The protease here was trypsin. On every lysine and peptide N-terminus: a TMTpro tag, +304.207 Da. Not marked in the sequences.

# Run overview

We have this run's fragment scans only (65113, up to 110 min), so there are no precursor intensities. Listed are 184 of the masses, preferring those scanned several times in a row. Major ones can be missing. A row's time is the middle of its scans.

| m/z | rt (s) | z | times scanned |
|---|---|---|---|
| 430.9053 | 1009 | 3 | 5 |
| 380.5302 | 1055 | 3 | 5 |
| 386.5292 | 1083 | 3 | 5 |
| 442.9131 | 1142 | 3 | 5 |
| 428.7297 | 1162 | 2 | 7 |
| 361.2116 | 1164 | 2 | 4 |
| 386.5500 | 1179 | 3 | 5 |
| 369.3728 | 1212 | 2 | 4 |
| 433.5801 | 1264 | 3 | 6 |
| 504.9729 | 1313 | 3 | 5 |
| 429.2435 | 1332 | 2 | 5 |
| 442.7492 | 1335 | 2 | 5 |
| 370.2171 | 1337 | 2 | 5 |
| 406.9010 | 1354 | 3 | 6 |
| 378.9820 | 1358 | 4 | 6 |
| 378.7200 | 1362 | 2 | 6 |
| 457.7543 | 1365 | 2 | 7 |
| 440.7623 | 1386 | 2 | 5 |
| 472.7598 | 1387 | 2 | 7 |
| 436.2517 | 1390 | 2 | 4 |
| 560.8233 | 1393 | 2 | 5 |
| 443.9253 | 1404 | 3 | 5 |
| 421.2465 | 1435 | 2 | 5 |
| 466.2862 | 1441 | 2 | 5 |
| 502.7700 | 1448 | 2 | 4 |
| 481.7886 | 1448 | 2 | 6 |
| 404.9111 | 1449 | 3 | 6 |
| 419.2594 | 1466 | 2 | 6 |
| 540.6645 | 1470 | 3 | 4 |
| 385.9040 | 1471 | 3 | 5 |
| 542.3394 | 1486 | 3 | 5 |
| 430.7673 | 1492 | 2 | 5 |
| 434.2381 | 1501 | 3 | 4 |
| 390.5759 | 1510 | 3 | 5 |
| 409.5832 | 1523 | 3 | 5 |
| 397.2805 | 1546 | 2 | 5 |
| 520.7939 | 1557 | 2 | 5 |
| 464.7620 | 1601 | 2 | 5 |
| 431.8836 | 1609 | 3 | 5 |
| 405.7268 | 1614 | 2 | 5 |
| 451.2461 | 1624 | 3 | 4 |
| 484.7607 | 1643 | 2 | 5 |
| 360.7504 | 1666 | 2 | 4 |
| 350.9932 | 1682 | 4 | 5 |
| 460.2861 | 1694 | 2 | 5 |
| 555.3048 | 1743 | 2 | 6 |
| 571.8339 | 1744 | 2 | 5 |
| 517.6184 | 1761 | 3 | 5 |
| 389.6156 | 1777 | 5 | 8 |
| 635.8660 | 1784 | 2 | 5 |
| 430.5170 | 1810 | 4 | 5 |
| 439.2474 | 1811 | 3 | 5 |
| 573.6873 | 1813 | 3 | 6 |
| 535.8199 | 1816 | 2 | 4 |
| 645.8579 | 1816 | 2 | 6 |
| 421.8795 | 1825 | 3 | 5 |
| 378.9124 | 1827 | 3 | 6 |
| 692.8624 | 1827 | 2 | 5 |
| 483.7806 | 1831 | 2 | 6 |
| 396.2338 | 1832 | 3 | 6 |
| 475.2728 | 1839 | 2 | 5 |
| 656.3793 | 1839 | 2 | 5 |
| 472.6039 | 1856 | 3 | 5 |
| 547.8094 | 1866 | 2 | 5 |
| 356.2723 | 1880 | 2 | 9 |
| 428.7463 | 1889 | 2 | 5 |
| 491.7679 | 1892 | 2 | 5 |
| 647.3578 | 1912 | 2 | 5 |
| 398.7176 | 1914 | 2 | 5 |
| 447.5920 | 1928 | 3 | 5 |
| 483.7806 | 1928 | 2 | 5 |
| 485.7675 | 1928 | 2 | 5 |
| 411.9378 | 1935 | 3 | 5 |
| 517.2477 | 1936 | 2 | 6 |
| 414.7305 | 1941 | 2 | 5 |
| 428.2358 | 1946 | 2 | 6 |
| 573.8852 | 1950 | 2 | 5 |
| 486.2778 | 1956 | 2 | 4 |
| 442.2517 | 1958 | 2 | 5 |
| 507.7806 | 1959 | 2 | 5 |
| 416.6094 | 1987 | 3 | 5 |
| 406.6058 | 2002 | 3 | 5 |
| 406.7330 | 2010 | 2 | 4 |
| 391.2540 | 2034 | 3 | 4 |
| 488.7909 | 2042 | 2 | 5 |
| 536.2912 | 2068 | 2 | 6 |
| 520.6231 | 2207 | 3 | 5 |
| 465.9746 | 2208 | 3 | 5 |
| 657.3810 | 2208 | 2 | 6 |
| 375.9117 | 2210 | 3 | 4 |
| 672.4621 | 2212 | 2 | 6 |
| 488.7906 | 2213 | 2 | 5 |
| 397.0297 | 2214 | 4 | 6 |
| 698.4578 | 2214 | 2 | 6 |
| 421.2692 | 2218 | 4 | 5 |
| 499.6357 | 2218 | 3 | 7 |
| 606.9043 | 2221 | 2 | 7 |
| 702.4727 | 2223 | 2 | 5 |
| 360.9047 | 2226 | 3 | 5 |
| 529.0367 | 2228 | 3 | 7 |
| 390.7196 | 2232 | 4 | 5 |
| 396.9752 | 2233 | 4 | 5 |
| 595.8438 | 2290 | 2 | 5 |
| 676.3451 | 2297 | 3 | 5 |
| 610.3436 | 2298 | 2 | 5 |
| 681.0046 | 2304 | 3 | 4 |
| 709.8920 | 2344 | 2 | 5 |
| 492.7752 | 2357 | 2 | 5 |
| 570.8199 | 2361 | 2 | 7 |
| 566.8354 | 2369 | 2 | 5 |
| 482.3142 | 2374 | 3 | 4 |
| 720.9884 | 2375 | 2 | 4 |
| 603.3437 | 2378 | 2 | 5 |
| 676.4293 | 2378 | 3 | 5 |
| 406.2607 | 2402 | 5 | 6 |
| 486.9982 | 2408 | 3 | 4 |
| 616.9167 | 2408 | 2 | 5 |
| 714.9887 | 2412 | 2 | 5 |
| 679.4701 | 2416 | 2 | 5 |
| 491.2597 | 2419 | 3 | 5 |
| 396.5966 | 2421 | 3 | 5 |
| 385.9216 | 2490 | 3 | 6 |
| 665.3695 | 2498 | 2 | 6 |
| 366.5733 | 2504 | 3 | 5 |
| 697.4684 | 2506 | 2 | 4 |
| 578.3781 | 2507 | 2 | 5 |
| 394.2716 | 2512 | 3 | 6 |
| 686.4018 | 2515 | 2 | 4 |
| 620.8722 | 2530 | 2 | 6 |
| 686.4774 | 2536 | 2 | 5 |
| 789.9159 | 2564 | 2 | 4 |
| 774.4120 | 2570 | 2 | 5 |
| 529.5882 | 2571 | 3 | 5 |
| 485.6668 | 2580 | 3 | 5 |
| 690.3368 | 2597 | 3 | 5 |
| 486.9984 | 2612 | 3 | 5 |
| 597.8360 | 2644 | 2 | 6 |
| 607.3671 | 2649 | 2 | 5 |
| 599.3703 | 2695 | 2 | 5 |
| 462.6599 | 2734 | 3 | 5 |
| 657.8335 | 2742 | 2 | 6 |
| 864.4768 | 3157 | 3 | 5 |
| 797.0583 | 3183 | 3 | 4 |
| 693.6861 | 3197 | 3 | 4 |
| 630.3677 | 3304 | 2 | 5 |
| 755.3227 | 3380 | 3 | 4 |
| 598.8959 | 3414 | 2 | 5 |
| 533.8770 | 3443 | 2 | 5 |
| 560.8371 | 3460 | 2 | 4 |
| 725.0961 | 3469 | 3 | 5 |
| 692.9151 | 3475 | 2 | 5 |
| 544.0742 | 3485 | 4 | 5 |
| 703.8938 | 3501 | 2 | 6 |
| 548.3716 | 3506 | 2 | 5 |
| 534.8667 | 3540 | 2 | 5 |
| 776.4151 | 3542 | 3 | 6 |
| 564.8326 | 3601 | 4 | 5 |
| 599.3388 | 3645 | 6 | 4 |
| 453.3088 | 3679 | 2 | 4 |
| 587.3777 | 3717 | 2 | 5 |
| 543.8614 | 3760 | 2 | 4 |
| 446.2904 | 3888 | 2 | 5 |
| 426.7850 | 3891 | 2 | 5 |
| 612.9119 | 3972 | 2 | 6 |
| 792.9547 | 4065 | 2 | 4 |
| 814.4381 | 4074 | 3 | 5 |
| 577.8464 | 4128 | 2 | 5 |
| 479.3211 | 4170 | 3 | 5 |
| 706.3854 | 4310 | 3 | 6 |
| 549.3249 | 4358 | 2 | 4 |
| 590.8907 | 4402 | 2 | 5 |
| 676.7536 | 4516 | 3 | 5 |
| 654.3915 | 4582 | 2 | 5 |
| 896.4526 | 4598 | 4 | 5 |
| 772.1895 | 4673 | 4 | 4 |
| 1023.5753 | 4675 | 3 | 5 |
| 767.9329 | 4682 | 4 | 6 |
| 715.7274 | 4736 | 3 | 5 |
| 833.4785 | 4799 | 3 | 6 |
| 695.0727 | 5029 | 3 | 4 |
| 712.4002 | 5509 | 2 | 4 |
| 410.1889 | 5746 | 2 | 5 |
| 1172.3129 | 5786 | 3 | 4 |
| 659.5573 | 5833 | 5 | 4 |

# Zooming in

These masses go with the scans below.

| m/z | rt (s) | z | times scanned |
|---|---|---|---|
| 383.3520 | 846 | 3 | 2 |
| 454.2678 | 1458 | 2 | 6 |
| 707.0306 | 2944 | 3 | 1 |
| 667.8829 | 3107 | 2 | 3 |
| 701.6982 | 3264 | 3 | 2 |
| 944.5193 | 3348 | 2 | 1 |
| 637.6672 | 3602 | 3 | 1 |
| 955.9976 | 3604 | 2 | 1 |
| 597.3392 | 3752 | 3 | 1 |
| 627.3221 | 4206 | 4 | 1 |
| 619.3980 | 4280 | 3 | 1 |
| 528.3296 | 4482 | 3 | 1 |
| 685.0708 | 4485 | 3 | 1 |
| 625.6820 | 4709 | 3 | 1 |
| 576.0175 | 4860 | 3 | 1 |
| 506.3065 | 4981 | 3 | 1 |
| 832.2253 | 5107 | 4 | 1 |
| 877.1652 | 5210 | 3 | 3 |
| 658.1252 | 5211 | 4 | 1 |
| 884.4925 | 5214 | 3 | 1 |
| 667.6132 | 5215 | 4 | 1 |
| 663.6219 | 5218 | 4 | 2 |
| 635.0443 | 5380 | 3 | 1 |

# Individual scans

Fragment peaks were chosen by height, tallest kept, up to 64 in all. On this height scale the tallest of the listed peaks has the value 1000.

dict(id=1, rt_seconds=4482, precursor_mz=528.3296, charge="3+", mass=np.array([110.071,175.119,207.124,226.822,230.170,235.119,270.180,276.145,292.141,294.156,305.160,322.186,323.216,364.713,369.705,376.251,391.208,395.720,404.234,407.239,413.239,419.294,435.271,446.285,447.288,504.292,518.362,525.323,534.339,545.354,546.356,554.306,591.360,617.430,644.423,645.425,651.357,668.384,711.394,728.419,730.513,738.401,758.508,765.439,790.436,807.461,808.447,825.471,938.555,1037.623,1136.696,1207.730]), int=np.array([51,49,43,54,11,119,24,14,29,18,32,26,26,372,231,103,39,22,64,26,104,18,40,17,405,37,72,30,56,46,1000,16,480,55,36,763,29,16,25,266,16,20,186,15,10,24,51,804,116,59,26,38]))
Top candidate: AAVVLPHGVLFR
Reliability: 0.99
Peak labels:
imm. H 110.071
y1 175.119
internal-PH-CO 207.124
internal-PH 235.119
internal-AVV 270.180
internal-PHG 292.141
internal-HGV 294.156
y2-NH3 305.160
y2 322.186
y6++ 364.713
b1 376.251
internal-PHGV 391.208
internal-HGVL 407.239
y7++ 413.239
a2 419.294
y3 435.271
b2 447.288
internal-PHGVL 504.292
a3 518.362
b8++ 525.323
y4 534.339
b3 546.356
y5 591.360
a4 617.430
b4 645.425
internal-PHGVLF 651.357
y6-NH3 711.394
y6 728.419
a5 730.513
b5 758.508
y7-NH3 808.447
y7 825.471
y8 938.555
y9 1037.623
y10 1136.696
y11 1207.730

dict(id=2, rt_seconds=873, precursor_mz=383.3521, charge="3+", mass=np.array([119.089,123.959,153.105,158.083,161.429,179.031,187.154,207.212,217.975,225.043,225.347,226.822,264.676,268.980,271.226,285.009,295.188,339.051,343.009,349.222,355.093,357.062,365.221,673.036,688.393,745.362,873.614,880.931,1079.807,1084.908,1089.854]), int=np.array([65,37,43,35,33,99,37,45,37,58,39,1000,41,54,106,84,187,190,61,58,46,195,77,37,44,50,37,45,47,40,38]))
Top candidate: none found

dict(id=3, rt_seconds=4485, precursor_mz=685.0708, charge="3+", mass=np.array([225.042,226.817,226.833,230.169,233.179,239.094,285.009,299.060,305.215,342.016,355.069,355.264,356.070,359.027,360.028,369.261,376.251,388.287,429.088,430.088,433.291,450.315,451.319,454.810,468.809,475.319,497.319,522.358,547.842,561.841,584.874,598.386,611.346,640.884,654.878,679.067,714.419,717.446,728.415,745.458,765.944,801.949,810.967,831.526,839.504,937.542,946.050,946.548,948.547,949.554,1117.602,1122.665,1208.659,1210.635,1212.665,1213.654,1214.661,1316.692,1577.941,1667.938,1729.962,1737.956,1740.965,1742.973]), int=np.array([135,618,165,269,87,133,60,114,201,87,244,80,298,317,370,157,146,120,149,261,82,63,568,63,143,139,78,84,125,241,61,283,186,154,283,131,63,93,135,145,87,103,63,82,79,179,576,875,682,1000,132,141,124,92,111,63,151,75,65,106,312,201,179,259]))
Top candidate: KQAGEWFFK
Reliability: 0.99
Peak labels:
whole tag 305.215
b1++ 369.261
b2++ 433.291
y1 451.319
b3++ 468.809
b4++ 497.319
b5++ 561.841
y2 598.386
b6++ 654.878
precursor-H2O+++ 679.067
b7++ 728.415
y3 745.458
b8++ 801.949
y6 1117.602
b5 1122.665
y8 1316.692

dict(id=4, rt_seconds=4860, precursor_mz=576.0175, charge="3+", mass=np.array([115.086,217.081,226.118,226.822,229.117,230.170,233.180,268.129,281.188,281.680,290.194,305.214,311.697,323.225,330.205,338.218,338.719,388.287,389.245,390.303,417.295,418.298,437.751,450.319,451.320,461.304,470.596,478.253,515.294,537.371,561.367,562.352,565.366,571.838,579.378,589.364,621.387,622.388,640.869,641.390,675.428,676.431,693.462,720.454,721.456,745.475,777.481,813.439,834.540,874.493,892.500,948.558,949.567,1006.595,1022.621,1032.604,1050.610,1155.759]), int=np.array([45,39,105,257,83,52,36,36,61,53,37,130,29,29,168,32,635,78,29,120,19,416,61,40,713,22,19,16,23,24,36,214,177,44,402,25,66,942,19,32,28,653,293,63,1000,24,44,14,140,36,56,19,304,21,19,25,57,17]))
Top candidate: IFGVIDTPQK
Reliability: 0.99
Peak labels:
internal-DT 217.081
internal-PQ 226.118
internal-ID 229.117
y2-NH3++ 281.680
y2++ 290.194
whole tag 305.214
y3-NH3++ 330.205
y3++ 338.719
y4++ 389.245
a1 390.303
b1 418.298
y5-H2O++ 437.751
y1 451.320
a2 537.371
y2-H2O 561.367
y2-NH3 562.352
b2 565.366
y2 579.378
b3 622.388
y3 676.431
a4 693.462
b4 721.456
y4 777.481
b5 834.540
y5-H2O 874.493
y5 892.500
b6 949.567
a7 1022.621
b7-H2O 1032.604
b7 1050.610

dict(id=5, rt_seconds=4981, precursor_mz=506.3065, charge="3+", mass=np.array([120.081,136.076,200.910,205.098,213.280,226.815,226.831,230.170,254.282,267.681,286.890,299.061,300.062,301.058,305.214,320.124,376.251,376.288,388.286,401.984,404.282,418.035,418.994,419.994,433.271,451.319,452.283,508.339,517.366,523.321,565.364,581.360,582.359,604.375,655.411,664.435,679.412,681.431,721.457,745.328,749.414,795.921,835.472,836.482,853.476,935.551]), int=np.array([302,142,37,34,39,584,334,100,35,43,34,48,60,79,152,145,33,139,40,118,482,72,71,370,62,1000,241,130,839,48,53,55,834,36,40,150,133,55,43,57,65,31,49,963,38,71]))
Top candidate: VLFGDVMK
Reliability: 0.99
Peak labels:
imm. F 120.081
internal-FG 205.098
whole tag 305.214
internal-FGD 320.124
a1 376.288
b1 404.282
y1 451.319
b2 517.366
y2 582.359
b3 664.435
y3 681.431
b4 721.457
y5-H2O 835.472
b5 836.482
y5 853.476
b6 935.551

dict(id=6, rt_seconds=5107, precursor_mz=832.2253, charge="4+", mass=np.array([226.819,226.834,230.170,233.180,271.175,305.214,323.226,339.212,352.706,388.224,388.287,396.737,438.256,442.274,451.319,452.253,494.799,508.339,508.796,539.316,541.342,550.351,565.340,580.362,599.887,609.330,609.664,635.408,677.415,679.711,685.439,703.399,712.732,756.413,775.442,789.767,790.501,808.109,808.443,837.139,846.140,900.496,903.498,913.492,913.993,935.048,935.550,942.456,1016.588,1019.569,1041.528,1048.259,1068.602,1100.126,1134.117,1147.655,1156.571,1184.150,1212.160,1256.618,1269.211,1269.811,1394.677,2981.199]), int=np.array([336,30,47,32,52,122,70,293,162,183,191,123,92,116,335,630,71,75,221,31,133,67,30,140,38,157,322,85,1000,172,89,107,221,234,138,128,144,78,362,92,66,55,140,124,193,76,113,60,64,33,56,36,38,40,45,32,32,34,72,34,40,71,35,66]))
Top candidate: EMETFVN[Deamidated]THKPLVMVGILPEK
Reliability: 0.95
Peak labels:
whole tag 305.214
y3++ 339.212
y1 451.319
y2 580.362
b10+++ 609.664
y3 677.415
b12+++ 679.711
b13+++ 712.732
b14+++ 756.413
y4 790.501
b16+++ 808.443
b17+++ 846.140
b10++ 913.993
b5 942.456
b6 1041.528
b13++ 1068.602
b14++ 1134.117
b7 1156.571
b16++ 1212.160
b9 1394.677

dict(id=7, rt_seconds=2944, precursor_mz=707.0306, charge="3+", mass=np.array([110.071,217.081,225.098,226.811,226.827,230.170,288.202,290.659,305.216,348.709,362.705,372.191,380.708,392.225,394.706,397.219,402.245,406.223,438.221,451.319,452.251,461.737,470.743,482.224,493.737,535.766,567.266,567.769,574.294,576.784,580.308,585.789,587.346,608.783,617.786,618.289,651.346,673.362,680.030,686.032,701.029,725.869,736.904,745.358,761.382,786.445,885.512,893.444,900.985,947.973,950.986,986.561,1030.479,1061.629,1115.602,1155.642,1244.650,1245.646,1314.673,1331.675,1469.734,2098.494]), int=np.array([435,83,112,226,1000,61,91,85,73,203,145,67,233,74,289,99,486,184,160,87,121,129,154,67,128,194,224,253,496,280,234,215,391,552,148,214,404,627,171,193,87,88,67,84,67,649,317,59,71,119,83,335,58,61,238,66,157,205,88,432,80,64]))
Top candidate: M[Oxidation]QAHSEETVIVGDNLR
Reliability: 0.99
Peak labels:
imm. H 110.071
internal-SE 217.081
internal-HS 225.098
y2 288.202
whole tag 305.216
b4++ 394.706
y3 402.245
b5++ 438.221
b1 452.251
b6-H2O++ 493.737
b7++ 567.266
b7++ 13C 567.769
y5 574.294
b2 580.308
b3-CH4SO 587.346
b8-H2O++ 608.783
b8++ 617.786
b8++ 13C 618.289
b3 651.346
y6 673.362
precursor-H2O+++ 701.029
y13-H2O++ 725.869
y14-H2O++ 761.382
y7 786.445
y8 885.512
y9 986.561
y10 1115.602
y11 1244.650
y11 13C 1245.646
y12 1331.675

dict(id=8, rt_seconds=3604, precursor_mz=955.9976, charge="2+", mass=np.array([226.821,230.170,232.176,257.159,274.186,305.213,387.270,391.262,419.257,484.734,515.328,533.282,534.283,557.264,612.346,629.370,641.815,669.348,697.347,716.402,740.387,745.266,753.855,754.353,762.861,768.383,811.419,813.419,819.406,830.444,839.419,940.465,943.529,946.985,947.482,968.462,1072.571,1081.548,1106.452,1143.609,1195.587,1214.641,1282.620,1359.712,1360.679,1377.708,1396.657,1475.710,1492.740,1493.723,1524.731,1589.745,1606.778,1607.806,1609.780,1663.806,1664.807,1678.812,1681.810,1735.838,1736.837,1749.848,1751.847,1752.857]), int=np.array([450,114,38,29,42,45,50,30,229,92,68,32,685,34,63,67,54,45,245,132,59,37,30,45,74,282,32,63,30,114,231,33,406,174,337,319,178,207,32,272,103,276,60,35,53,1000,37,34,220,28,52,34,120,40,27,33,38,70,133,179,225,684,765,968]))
Top candidate: NDYAAELNSNQLVR
Reliability: 0.99
Peak labels:
y2-NH3 257.159
y2 274.186
whole tag 305.213
y3 387.270
a1 391.262
b1 419.257
y4 515.328
b2 534.283
y5-NH3 612.346
y5 629.370
a3 669.348
b3 697.347
y6 716.402
a4 740.387
b4 768.383
a5 811.419
y7-NH3 813.419
y7 830.444
b5 839.419
a6 940.465
y8 943.529
precursor-H2O++ 946.985
precursor-NH3++ 947.482
b6 968.462
y9 1072.571
b7 1081.548
y10 1143.609
b8 1195.587
y11 1214.641
b9 1282.620
y12-NH3 1360.679
y12 1377.708
b10 1396.657
y13-NH3 1475.710
y13 1492.740
b11 1524.731

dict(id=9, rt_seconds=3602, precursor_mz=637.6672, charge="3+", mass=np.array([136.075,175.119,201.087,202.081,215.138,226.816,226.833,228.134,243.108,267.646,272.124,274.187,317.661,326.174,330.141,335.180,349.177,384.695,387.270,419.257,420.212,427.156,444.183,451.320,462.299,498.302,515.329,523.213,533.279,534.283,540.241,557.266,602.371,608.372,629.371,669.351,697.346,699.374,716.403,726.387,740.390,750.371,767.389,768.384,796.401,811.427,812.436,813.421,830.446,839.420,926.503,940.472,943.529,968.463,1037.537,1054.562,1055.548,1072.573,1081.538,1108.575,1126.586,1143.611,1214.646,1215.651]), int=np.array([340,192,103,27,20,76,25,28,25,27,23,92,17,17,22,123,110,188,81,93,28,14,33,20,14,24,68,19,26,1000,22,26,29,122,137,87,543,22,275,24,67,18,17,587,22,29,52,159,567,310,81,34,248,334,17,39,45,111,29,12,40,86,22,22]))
The same neutral mass as scan 8, at another charge and at about the same time. Shared peaks include scan 8's y4, y5, y6, y7, y8, y9, y10 and y11.
Top candidate: NDYAAELNSNQLVR
Reliability: 0.99
Peak labels:
imm. Y 136.075
y1 175.119
internal-AE 201.087
internal-NS 202.081
internal-LN 228.134
internal-NQ 243.108
internal-AAE 272.124
y2 274.187
internal-SNQ 330.141
y3 387.270
b1 419.257
internal-NSNQ 444.183
y4-NH3 498.302
y4 515.329
b2 534.283
y5 629.371
a3 669.351
b3 697.346
y6-NH3 699.374
y6 716.403
a4 740.390
b4-H2O 750.371
b4 768.384
a5 811.427
y7-H2O 812.436
y7-NH3 813.421
y7 830.446
b5 839.420
y8-NH3 926.503
a6 940.472
y8 943.529
b6 968.463
y9-H2O 1054.562
y9-NH3 1055.548
y9 1072.573
b7 1081.538
y10-NH3 1126.586
y10 1143.611
y11 1214.646
y11 13C 1215.651

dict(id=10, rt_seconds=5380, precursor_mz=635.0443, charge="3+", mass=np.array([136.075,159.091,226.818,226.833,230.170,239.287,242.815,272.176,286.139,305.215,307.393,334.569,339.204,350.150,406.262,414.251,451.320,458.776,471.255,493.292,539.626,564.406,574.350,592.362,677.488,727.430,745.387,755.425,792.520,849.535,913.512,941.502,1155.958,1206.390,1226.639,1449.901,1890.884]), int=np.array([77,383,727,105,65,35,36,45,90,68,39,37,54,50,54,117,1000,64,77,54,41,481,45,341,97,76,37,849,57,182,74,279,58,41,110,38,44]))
Top candidate: TSVYWIGDLIK
Reliability: 0.99
Peak labels:
imm. Y 136.075
imm. W 159.091
internal-IGD 286.139
whole tag 305.215
internal-YW 350.150
b1 406.262
y1 451.320
b2 493.292
y2 564.406
b3-H2O 574.350
b3 592.362
y3 677.488
a4 727.430
b4 755.425
y4 792.520
y5 849.535
a5 913.512
b5 941.502
b8 1226.639

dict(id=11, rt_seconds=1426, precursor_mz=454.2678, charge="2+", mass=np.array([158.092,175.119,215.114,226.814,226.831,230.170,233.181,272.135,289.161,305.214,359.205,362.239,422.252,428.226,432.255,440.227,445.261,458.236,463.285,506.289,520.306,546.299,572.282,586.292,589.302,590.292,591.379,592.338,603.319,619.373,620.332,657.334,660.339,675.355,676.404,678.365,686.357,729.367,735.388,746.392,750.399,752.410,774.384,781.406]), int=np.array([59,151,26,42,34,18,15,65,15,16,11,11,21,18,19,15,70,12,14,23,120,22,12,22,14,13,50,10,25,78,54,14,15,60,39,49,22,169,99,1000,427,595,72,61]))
Top candidate: GTGVGGR
Reliability: 0.99
Peak labels:
y1-NH3 158.092
y1 175.119
y2-NH3 215.114
y3-NH3 272.135
y3 289.161
whole tag 305.214
b1 362.239
y5-NH3 428.226
b2 463.285
b3 520.306
y6 546.299
a4 591.379
b4 619.373
b5 676.404

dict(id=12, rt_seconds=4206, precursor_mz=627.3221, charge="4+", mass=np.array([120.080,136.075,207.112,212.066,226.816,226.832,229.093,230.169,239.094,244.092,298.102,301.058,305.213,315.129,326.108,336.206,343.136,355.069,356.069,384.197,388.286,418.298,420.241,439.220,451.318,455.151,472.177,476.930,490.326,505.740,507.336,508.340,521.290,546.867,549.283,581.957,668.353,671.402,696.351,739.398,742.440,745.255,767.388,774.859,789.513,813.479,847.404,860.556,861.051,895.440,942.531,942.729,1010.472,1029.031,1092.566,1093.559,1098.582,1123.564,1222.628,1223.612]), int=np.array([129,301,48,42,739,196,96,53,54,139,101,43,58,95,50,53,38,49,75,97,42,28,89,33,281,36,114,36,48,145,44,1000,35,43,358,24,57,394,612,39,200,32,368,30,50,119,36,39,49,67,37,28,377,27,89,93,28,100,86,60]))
Top candidate: DEFAQDLVNNNEAAYGK
Reliability: 0.99
Peak labels:
imm. F 120.080
imm. Y 136.075
internal-NN 229.093
internal-QD 244.092
whole tag 305.213
internal-AQD 315.129
y3++ 336.206
internal-NNN 343.136
b1 420.241
y1 451.318
internal-NNNE 472.177
y2 508.340
a2 521.290
b2 549.283
a3 668.353
y3 671.402
b3 696.351
a4 739.398
y4 742.440
b4 767.388
y5 813.479
b5 895.440
b6 1010.472
b7 1123.564
b8 1222.628

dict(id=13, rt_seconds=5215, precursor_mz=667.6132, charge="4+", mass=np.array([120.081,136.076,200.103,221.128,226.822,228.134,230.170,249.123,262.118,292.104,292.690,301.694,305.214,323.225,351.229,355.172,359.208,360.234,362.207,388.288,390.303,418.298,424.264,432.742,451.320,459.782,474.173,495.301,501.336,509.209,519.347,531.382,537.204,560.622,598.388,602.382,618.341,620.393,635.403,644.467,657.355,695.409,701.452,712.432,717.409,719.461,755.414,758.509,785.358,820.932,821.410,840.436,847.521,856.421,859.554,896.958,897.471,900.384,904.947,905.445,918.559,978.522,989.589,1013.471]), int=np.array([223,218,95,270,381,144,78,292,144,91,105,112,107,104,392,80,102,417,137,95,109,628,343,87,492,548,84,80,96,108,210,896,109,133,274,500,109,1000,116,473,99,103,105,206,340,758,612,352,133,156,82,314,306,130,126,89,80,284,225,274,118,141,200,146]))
Top candidate: ILINTPASQGGIGDLYNFK, carrying a calcium ion in place of two protons (+37.947 Da) at an undetermined site
Reliability: 0.90
Peak labels:
imm. F 120.081
imm. Y 136.076
internal-GGI 228.134
whole tag 305.214
a1 390.303
b1 418.298
y1 451.320
b2 531.382
y2 598.388
b3 644.467
y3-NH3 695.409
y3 712.432
b4 758.509
y13++ 856.421
b5 859.554
y14++ 904.947
y14++ 13C 905.445

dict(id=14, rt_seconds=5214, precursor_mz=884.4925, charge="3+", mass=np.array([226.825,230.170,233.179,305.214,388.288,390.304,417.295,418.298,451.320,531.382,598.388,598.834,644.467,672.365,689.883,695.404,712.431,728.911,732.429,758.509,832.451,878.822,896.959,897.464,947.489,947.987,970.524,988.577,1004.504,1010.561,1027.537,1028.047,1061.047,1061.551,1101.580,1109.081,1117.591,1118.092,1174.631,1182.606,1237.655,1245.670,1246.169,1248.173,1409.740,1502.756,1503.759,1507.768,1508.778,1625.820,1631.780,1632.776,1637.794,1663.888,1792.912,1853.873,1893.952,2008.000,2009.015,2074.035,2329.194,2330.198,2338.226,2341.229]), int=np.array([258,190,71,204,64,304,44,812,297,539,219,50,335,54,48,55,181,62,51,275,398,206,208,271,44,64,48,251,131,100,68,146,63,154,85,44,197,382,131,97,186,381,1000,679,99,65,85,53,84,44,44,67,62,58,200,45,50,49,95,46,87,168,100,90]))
Against scan 13, this peptide measures about 15.97 Da lighter. Recurring here: that scan's b1, b2, b3, b4, y1, y2 and y3. Moved by the same mass, divided by the ion's charge: that scan's y14++ to 896.959.
Top candidate: ILINTPASQGGIGDLYNFK with a sodium ion in place of a proton (+21.982 Da) (unlocalised)
Reliability: 0.90
Peak labels:
whole tag 305.214
a1 390.304
b1 418.298
y1 451.320
b2 531.382
y2 598.388
b3 644.467
y3-NH3 695.404
y3 712.431
b4 758.509
precursor-NH3+++ 878.822
y14++ 896.959
y14++ 13C 897.464
y15++ 947.489
y15++ 13C 947.987
y5 988.577
y16++ 1004.504
y17++ 1061.047
y17++ 13C 1061.551
y18-NH3++ 1109.081
y18++ 1117.591
y18++ 13C 1118.092
y7 1182.606
y10 1409.740
b14 1663.888
y14 1792.912
y15 1893.952
y16 2008.000
y16 13C 2009.015

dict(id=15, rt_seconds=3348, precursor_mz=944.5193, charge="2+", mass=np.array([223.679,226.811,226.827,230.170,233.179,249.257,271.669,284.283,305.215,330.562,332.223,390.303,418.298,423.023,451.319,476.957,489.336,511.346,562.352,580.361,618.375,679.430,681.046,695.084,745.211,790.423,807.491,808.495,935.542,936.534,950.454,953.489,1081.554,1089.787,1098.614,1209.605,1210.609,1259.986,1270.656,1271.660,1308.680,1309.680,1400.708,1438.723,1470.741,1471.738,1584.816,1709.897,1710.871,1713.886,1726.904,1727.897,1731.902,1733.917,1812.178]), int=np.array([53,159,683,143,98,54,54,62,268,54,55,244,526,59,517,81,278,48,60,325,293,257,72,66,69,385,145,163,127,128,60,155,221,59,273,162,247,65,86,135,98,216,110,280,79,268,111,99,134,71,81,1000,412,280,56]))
Top candidate: LAEGDYQQVEK
Reliability: 0.99
Peak labels:
whole tag 305.215
a1 390.303
b1 418.298
y1 451.319
b2 489.336
y2-H2O 562.352
y2 580.361
b3 618.375
y3 679.430
b5 790.423
y4 807.491
y5 935.542
b6 953.489
b7 1081.554
y6 1098.614
b8 1209.605
y8 1270.656
b9 1308.680
y10 1470.741

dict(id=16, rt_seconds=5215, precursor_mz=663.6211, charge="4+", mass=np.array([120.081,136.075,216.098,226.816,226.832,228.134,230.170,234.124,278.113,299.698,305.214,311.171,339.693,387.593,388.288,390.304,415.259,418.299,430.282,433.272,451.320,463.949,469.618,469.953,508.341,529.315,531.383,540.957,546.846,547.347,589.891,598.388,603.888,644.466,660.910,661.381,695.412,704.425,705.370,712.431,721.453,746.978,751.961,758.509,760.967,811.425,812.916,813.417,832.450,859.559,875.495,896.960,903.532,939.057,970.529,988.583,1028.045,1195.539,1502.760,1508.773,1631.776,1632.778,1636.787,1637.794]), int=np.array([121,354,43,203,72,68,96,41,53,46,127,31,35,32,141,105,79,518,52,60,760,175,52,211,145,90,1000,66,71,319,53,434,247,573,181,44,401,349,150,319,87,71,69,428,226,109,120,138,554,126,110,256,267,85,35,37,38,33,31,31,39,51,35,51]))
The same neutral mass as scan 14, at another charge and at about the same time. Shared peaks include that scan's b2, b3, b4, y1, y2, y3, y5 and y14++.
Top candidate: ILINTPASQGGIGDLYNFK and a sodium ion in place of a proton (+21.982 Da), position not fixed by the fragments
Reliability: 0.90
Peak labels:
imm. F 120.081
imm. Y 136.075
internal-NT 216.098
internal-IN 228.134
internal-YN 278.113
y2++ 299.698
whole tag 305.214
a1 390.304
b1 418.299
y1 451.320
b2 531.383
y2 598.388
b3 644.466
y10++ 705.370
y3 712.431
b4 758.509
y12++ 812.916
y12++ 13C 813.417
b5 859.559
y4 875.495
y14++ 896.960
y5 988.583

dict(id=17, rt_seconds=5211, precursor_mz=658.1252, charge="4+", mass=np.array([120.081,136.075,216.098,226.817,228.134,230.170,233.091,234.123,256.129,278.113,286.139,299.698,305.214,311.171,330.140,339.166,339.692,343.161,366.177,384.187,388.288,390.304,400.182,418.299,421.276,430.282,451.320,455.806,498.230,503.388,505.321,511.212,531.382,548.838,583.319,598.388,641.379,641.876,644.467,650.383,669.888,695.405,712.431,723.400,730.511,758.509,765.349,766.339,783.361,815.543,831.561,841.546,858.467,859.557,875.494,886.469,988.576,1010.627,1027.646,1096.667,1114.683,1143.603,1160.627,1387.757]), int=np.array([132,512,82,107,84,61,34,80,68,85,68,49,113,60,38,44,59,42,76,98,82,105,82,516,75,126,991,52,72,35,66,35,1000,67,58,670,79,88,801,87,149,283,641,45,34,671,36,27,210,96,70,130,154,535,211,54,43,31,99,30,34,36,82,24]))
Relative to scan 16, this peptide measures about 21.98 Da lighter. Recurring here: scan 16's b4, b5, y1, y2, y2++, y3, y4 and y5.
Top candidate: ILINTPASQGGIGDLYNFK
Reliability: 0.99
Peak labels:
imm. F 120.081
imm. Y 136.075
internal-NT 216.098
internal-IN 228.134
internal-PAS 256.129
internal-YN 278.113
internal-IGD 286.139
y2++ 299.698
whole tag 305.214
internal-SQGG 330.140
internal-GIGD 343.161
internal-NTPA 384.187
a1 390.304
b1 418.299
y1 451.320
internal-PASQGG 498.230
a2 503.388
b2 531.382
y2 598.388
b3 644.467
y3-NH3 695.405
y3 712.431
a4 730.511
b4 758.509
a5 831.561
b5-H2O 841.546
y4-NH3 858.467
b5 859.557
y4 875.494
y5 988.576
b7-NH3 1010.627
b7 1027.646
b8-H2O 1096.667
b8 1114.683
y7-NH3 1143.603
y7 1160.627
y10 1387.757

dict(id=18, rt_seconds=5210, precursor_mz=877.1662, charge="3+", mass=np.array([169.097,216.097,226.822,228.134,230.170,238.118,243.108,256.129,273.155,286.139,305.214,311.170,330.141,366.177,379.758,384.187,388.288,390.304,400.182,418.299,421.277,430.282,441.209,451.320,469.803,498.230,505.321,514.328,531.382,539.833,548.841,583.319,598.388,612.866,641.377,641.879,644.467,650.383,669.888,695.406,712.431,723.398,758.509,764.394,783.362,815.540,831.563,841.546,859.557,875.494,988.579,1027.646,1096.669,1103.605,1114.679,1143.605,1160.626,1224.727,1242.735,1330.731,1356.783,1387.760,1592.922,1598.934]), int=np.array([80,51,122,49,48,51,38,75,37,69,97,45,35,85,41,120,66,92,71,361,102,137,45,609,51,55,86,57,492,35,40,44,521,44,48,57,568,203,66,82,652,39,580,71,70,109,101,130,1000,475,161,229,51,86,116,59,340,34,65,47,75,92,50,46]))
Same neutral mass as scan 17, at another charge and at about the same time. The peaks in common include that scan's b8, y1, y2, y3, y4, y5, y7 and y10.
Top candidate: ILINTPASQGGIGDLYNFK
Reliability: 0.99
Peak labels:
internal-PA 169.097
internal-NT 216.097
internal-IN 228.134
internal-PAS-H2O 238.118
internal-QGG 243.108
internal-PAS 256.129
internal-IGD 286.139
whole tag 305.214
internal-SQGG 330.141
internal-NTPA 384.187
a1 390.304
b1 418.299
internal-PASQG 441.209
y1 451.320
internal-PASQGG 498.230
b2 531.382
y2 598.388
b3 644.467
y3-NH3 695.406
y3 712.431
b4 758.509
a5 831.563
b5-H2O 841.546
b5 859.557
y4 875.494
y5 988.579
b7 1027.646
b8-H2O 1096.669
y6 1103.605
b8 1114.679
y7-NH3 1143.605
y7 1160.626
b9-H2O 1224.727
b9 1242.735
y9 1330.731
b11 1356.783
y10 1387.760

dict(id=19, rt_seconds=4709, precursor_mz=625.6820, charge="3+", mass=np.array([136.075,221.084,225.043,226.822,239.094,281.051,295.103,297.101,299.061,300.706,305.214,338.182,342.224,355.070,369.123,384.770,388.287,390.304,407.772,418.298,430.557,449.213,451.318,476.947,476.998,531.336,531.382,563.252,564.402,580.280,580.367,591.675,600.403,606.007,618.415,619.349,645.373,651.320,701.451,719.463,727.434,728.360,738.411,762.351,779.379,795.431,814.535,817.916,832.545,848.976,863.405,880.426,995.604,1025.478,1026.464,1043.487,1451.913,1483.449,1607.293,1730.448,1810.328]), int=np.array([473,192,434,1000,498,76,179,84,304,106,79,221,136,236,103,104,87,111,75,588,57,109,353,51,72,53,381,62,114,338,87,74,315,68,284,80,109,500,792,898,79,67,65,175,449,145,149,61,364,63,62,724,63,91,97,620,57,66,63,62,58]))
Top candidate: LISTIYTQANQYR
Reliability: 0.99
Peak labels:
imm. Y 136.075
whole tag 305.214
y2 338.182
a1 390.304
b1 418.298
y3-NH3 449.213
b2 531.382
y4-NH3 563.252
y4 580.280
b3-H2O 600.403
b3 618.415
y5 651.320
b4-H2O 701.451
b4 719.463
y6-NH3 762.351
y6 779.379
b5-H2O 814.535
b5 832.545
y7-NH3 863.405
y7 880.426
b6 995.604
y8-H2O 1025.478
y8-NH3 1026.464
y8 1043.487

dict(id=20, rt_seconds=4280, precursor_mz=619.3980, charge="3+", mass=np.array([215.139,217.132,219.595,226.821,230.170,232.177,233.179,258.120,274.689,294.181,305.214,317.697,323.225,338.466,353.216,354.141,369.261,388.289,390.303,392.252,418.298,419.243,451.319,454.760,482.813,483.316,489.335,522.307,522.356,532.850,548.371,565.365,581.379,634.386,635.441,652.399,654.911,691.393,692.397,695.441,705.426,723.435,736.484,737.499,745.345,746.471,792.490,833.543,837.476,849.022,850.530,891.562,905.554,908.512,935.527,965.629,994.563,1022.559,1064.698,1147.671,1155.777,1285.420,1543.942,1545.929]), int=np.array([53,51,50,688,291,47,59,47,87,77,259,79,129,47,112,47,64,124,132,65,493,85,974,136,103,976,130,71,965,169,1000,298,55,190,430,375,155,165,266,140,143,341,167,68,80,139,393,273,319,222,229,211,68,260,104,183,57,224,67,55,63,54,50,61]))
Top candidate: KIDVPFPK
Reliability: 0.99
Peak labels:
y2++ 274.689
whole tag 305.214
b1++ 369.261
y1 451.319
b3++ 483.316
b4++ 532.850
y2 548.371
b5++ 581.379
b6++ 654.911
y3 695.441
y4 792.490
y5 891.562
b3 965.629
b4 1064.698
Probable co-eluting peptide: IFSANANPTLAK [z=3] - y2 522.356, b2 565.365, y3 635.441, b3 652.399, b4 723.435, y4 736.484, y5 833.543, b5 837.476, b6 908.512, b7 1022.559

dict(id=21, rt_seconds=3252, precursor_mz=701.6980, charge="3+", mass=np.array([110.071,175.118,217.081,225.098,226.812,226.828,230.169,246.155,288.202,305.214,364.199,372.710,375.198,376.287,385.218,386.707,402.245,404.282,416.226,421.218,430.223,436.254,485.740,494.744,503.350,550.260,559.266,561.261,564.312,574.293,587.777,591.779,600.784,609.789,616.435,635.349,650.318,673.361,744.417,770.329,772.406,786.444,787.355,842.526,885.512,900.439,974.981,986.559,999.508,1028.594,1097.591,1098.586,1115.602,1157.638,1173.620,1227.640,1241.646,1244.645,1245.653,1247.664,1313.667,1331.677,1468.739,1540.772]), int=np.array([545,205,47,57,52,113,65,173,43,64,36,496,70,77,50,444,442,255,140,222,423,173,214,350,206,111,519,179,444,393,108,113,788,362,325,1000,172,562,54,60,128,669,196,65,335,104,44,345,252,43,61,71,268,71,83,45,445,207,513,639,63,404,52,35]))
Compared with scan 7, this peptide measures about 16.00 Da lighter. The peaks in common include that scan's y5, y6, y7, y8, y9, y10, y11 and y12. Shifted by that mass, divided by the ion's charge: that scan's b1 to 436.254, b2 to 564.312, b3 to 635.349, b4++ to 386.707, b5++ to 430.223.
Top candidate: MQAHSEETVIVGDNLR
Reliability: 0.99
Peak labels:
imm. H 110.071
y1 175.118
internal-SE 217.081
internal-HS 225.098
y2 288.202
whole tag 305.214
y3-NH3 385.218
b4++ 386.707
y3 402.245
b5-H2O++ 421.218
b5++ 430.223
b1 436.254
b6-H2O++ 485.740
b6++ 494.744
b7-H2O++ 550.260
b7++ 559.266
b2 564.312
y5 574.293
b8-H2O++ 600.784
b8++ 609.789
b3 635.349
b9-H2O++ 650.318
y6 673.361
a4 744.417
b4 772.406
y7 786.444
y8 885.512
y9 986.559
y10-H2O 1097.591
y10-NH3 1098.586
y10 1115.602
y11 1244.645
y12-H2O 1313.667
y12 1331.677
y13 1468.739
Probable co-eluting peptide: VVLPEGEEAR [z=2] - y2 246.155, y3 375.198, b2 503.350, y5 561.261, b3 616.435, y7 787.355, b5 842.526, y8 900.439, y9 999.508, b7 1028.594, b8 1157.638

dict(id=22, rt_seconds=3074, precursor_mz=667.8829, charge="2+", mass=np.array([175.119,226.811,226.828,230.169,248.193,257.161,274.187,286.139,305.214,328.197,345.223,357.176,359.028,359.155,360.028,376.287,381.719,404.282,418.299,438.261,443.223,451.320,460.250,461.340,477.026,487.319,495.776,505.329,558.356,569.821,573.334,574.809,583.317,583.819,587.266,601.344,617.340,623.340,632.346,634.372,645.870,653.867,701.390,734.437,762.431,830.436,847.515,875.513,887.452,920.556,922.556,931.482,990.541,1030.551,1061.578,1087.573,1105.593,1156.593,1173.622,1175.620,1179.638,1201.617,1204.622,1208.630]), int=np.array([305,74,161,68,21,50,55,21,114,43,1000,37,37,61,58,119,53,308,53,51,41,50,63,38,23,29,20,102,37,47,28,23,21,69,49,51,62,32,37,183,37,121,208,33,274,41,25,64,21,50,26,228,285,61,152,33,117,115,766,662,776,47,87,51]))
Top candidate: VTEQIDAVR
Reliability: 0.99
Peak labels:
y1 175.119
y2-NH3 257.161
y2 274.187
internal-DAV 286.139
whole tag 305.214
y3-NH3 328.197
y3 345.223
internal-QID 357.176
internal-TEQ 359.155
a1 376.287
b1 404.282
y4-NH3 443.223
y4 460.250
b2-H2O 487.319
b2 505.329
y5 573.334
b3 634.372
y6 701.390
a4 734.437
b4 762.431
y7 830.436
a5 847.515
b5 875.513
y8 931.482
b6 990.541
b7 1061.578

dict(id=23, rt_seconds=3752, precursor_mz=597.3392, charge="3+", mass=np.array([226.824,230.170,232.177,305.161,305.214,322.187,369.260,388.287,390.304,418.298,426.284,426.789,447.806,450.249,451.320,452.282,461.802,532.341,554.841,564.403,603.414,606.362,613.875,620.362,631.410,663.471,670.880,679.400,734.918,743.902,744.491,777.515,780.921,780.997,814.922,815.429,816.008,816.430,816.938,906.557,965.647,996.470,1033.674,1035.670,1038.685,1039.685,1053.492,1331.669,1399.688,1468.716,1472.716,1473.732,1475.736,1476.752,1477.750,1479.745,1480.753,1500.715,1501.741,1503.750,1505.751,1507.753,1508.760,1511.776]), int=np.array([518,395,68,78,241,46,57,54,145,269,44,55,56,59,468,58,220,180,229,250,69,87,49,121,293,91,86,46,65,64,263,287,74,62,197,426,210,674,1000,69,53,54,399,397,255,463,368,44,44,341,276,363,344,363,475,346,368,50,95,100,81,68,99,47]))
Top candidate: KGGAWMTQFR
Reliability: 0.90
Peak labels:
y2-NH3 305.161
whole tag 305.214
y2 322.187
b1++ 369.260
b3++ 426.284
y3 450.249
b4++ 461.802
b5++ 554.841
b6++ 620.362
b7++ 670.880
b8++ 734.918
b2-NH3 777.515
y8 996.470
y9 1053.492

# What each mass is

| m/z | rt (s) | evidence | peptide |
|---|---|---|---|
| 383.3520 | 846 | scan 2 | unlabelled |
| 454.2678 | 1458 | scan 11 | GTGVGGR |
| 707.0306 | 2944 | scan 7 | M[Oxidation]QAHSEETVIVGDNLR |
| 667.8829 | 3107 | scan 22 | VTEQIDAVR |
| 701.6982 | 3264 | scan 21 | MQAHSEETVIVGDNLR |
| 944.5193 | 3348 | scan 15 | LAEGDYQQVEK |
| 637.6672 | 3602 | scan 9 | NDYAAELNSNQLVR |
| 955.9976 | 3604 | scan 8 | NDYAAELNSNQLVR |
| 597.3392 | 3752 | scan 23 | KGGAWMTQFR |
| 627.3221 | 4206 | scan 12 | DEFAQDLVNNNEAAYGK |
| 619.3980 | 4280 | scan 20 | KIDVPFPK |
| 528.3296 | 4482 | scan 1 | AAVVLPHGVLFR |
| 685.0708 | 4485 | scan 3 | KQAGEWFFK |
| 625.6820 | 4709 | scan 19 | LISTIYTQANQYR |
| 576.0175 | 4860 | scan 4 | IFGVIDTPQK |
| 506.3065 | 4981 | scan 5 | VLFGDVMK |
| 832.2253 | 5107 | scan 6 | EMETFVN[Deamidated]THKPLVMVGILPEK |
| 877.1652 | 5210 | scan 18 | ILINTPASQGGIGDLYNFK |
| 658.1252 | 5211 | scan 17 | ILINTPASQGGIGDLYNFK |
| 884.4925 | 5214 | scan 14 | ILINTPASQGGIGDLYNFK and a sodium ion in place of a proton (+21.982 Da), position not fixed by the fragments |
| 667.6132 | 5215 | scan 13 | ILINTPASQGGIGDLYNFK with a calcium ion in place of two protons (+37.947 Da) (unlocalised) |
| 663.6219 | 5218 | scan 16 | ILINTPASQGGIGDLYNFK, carrying a sodium ion in place of a proton (+21.982 Da) at an undetermined site |
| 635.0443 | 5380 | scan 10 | TSVYWIGDLIK |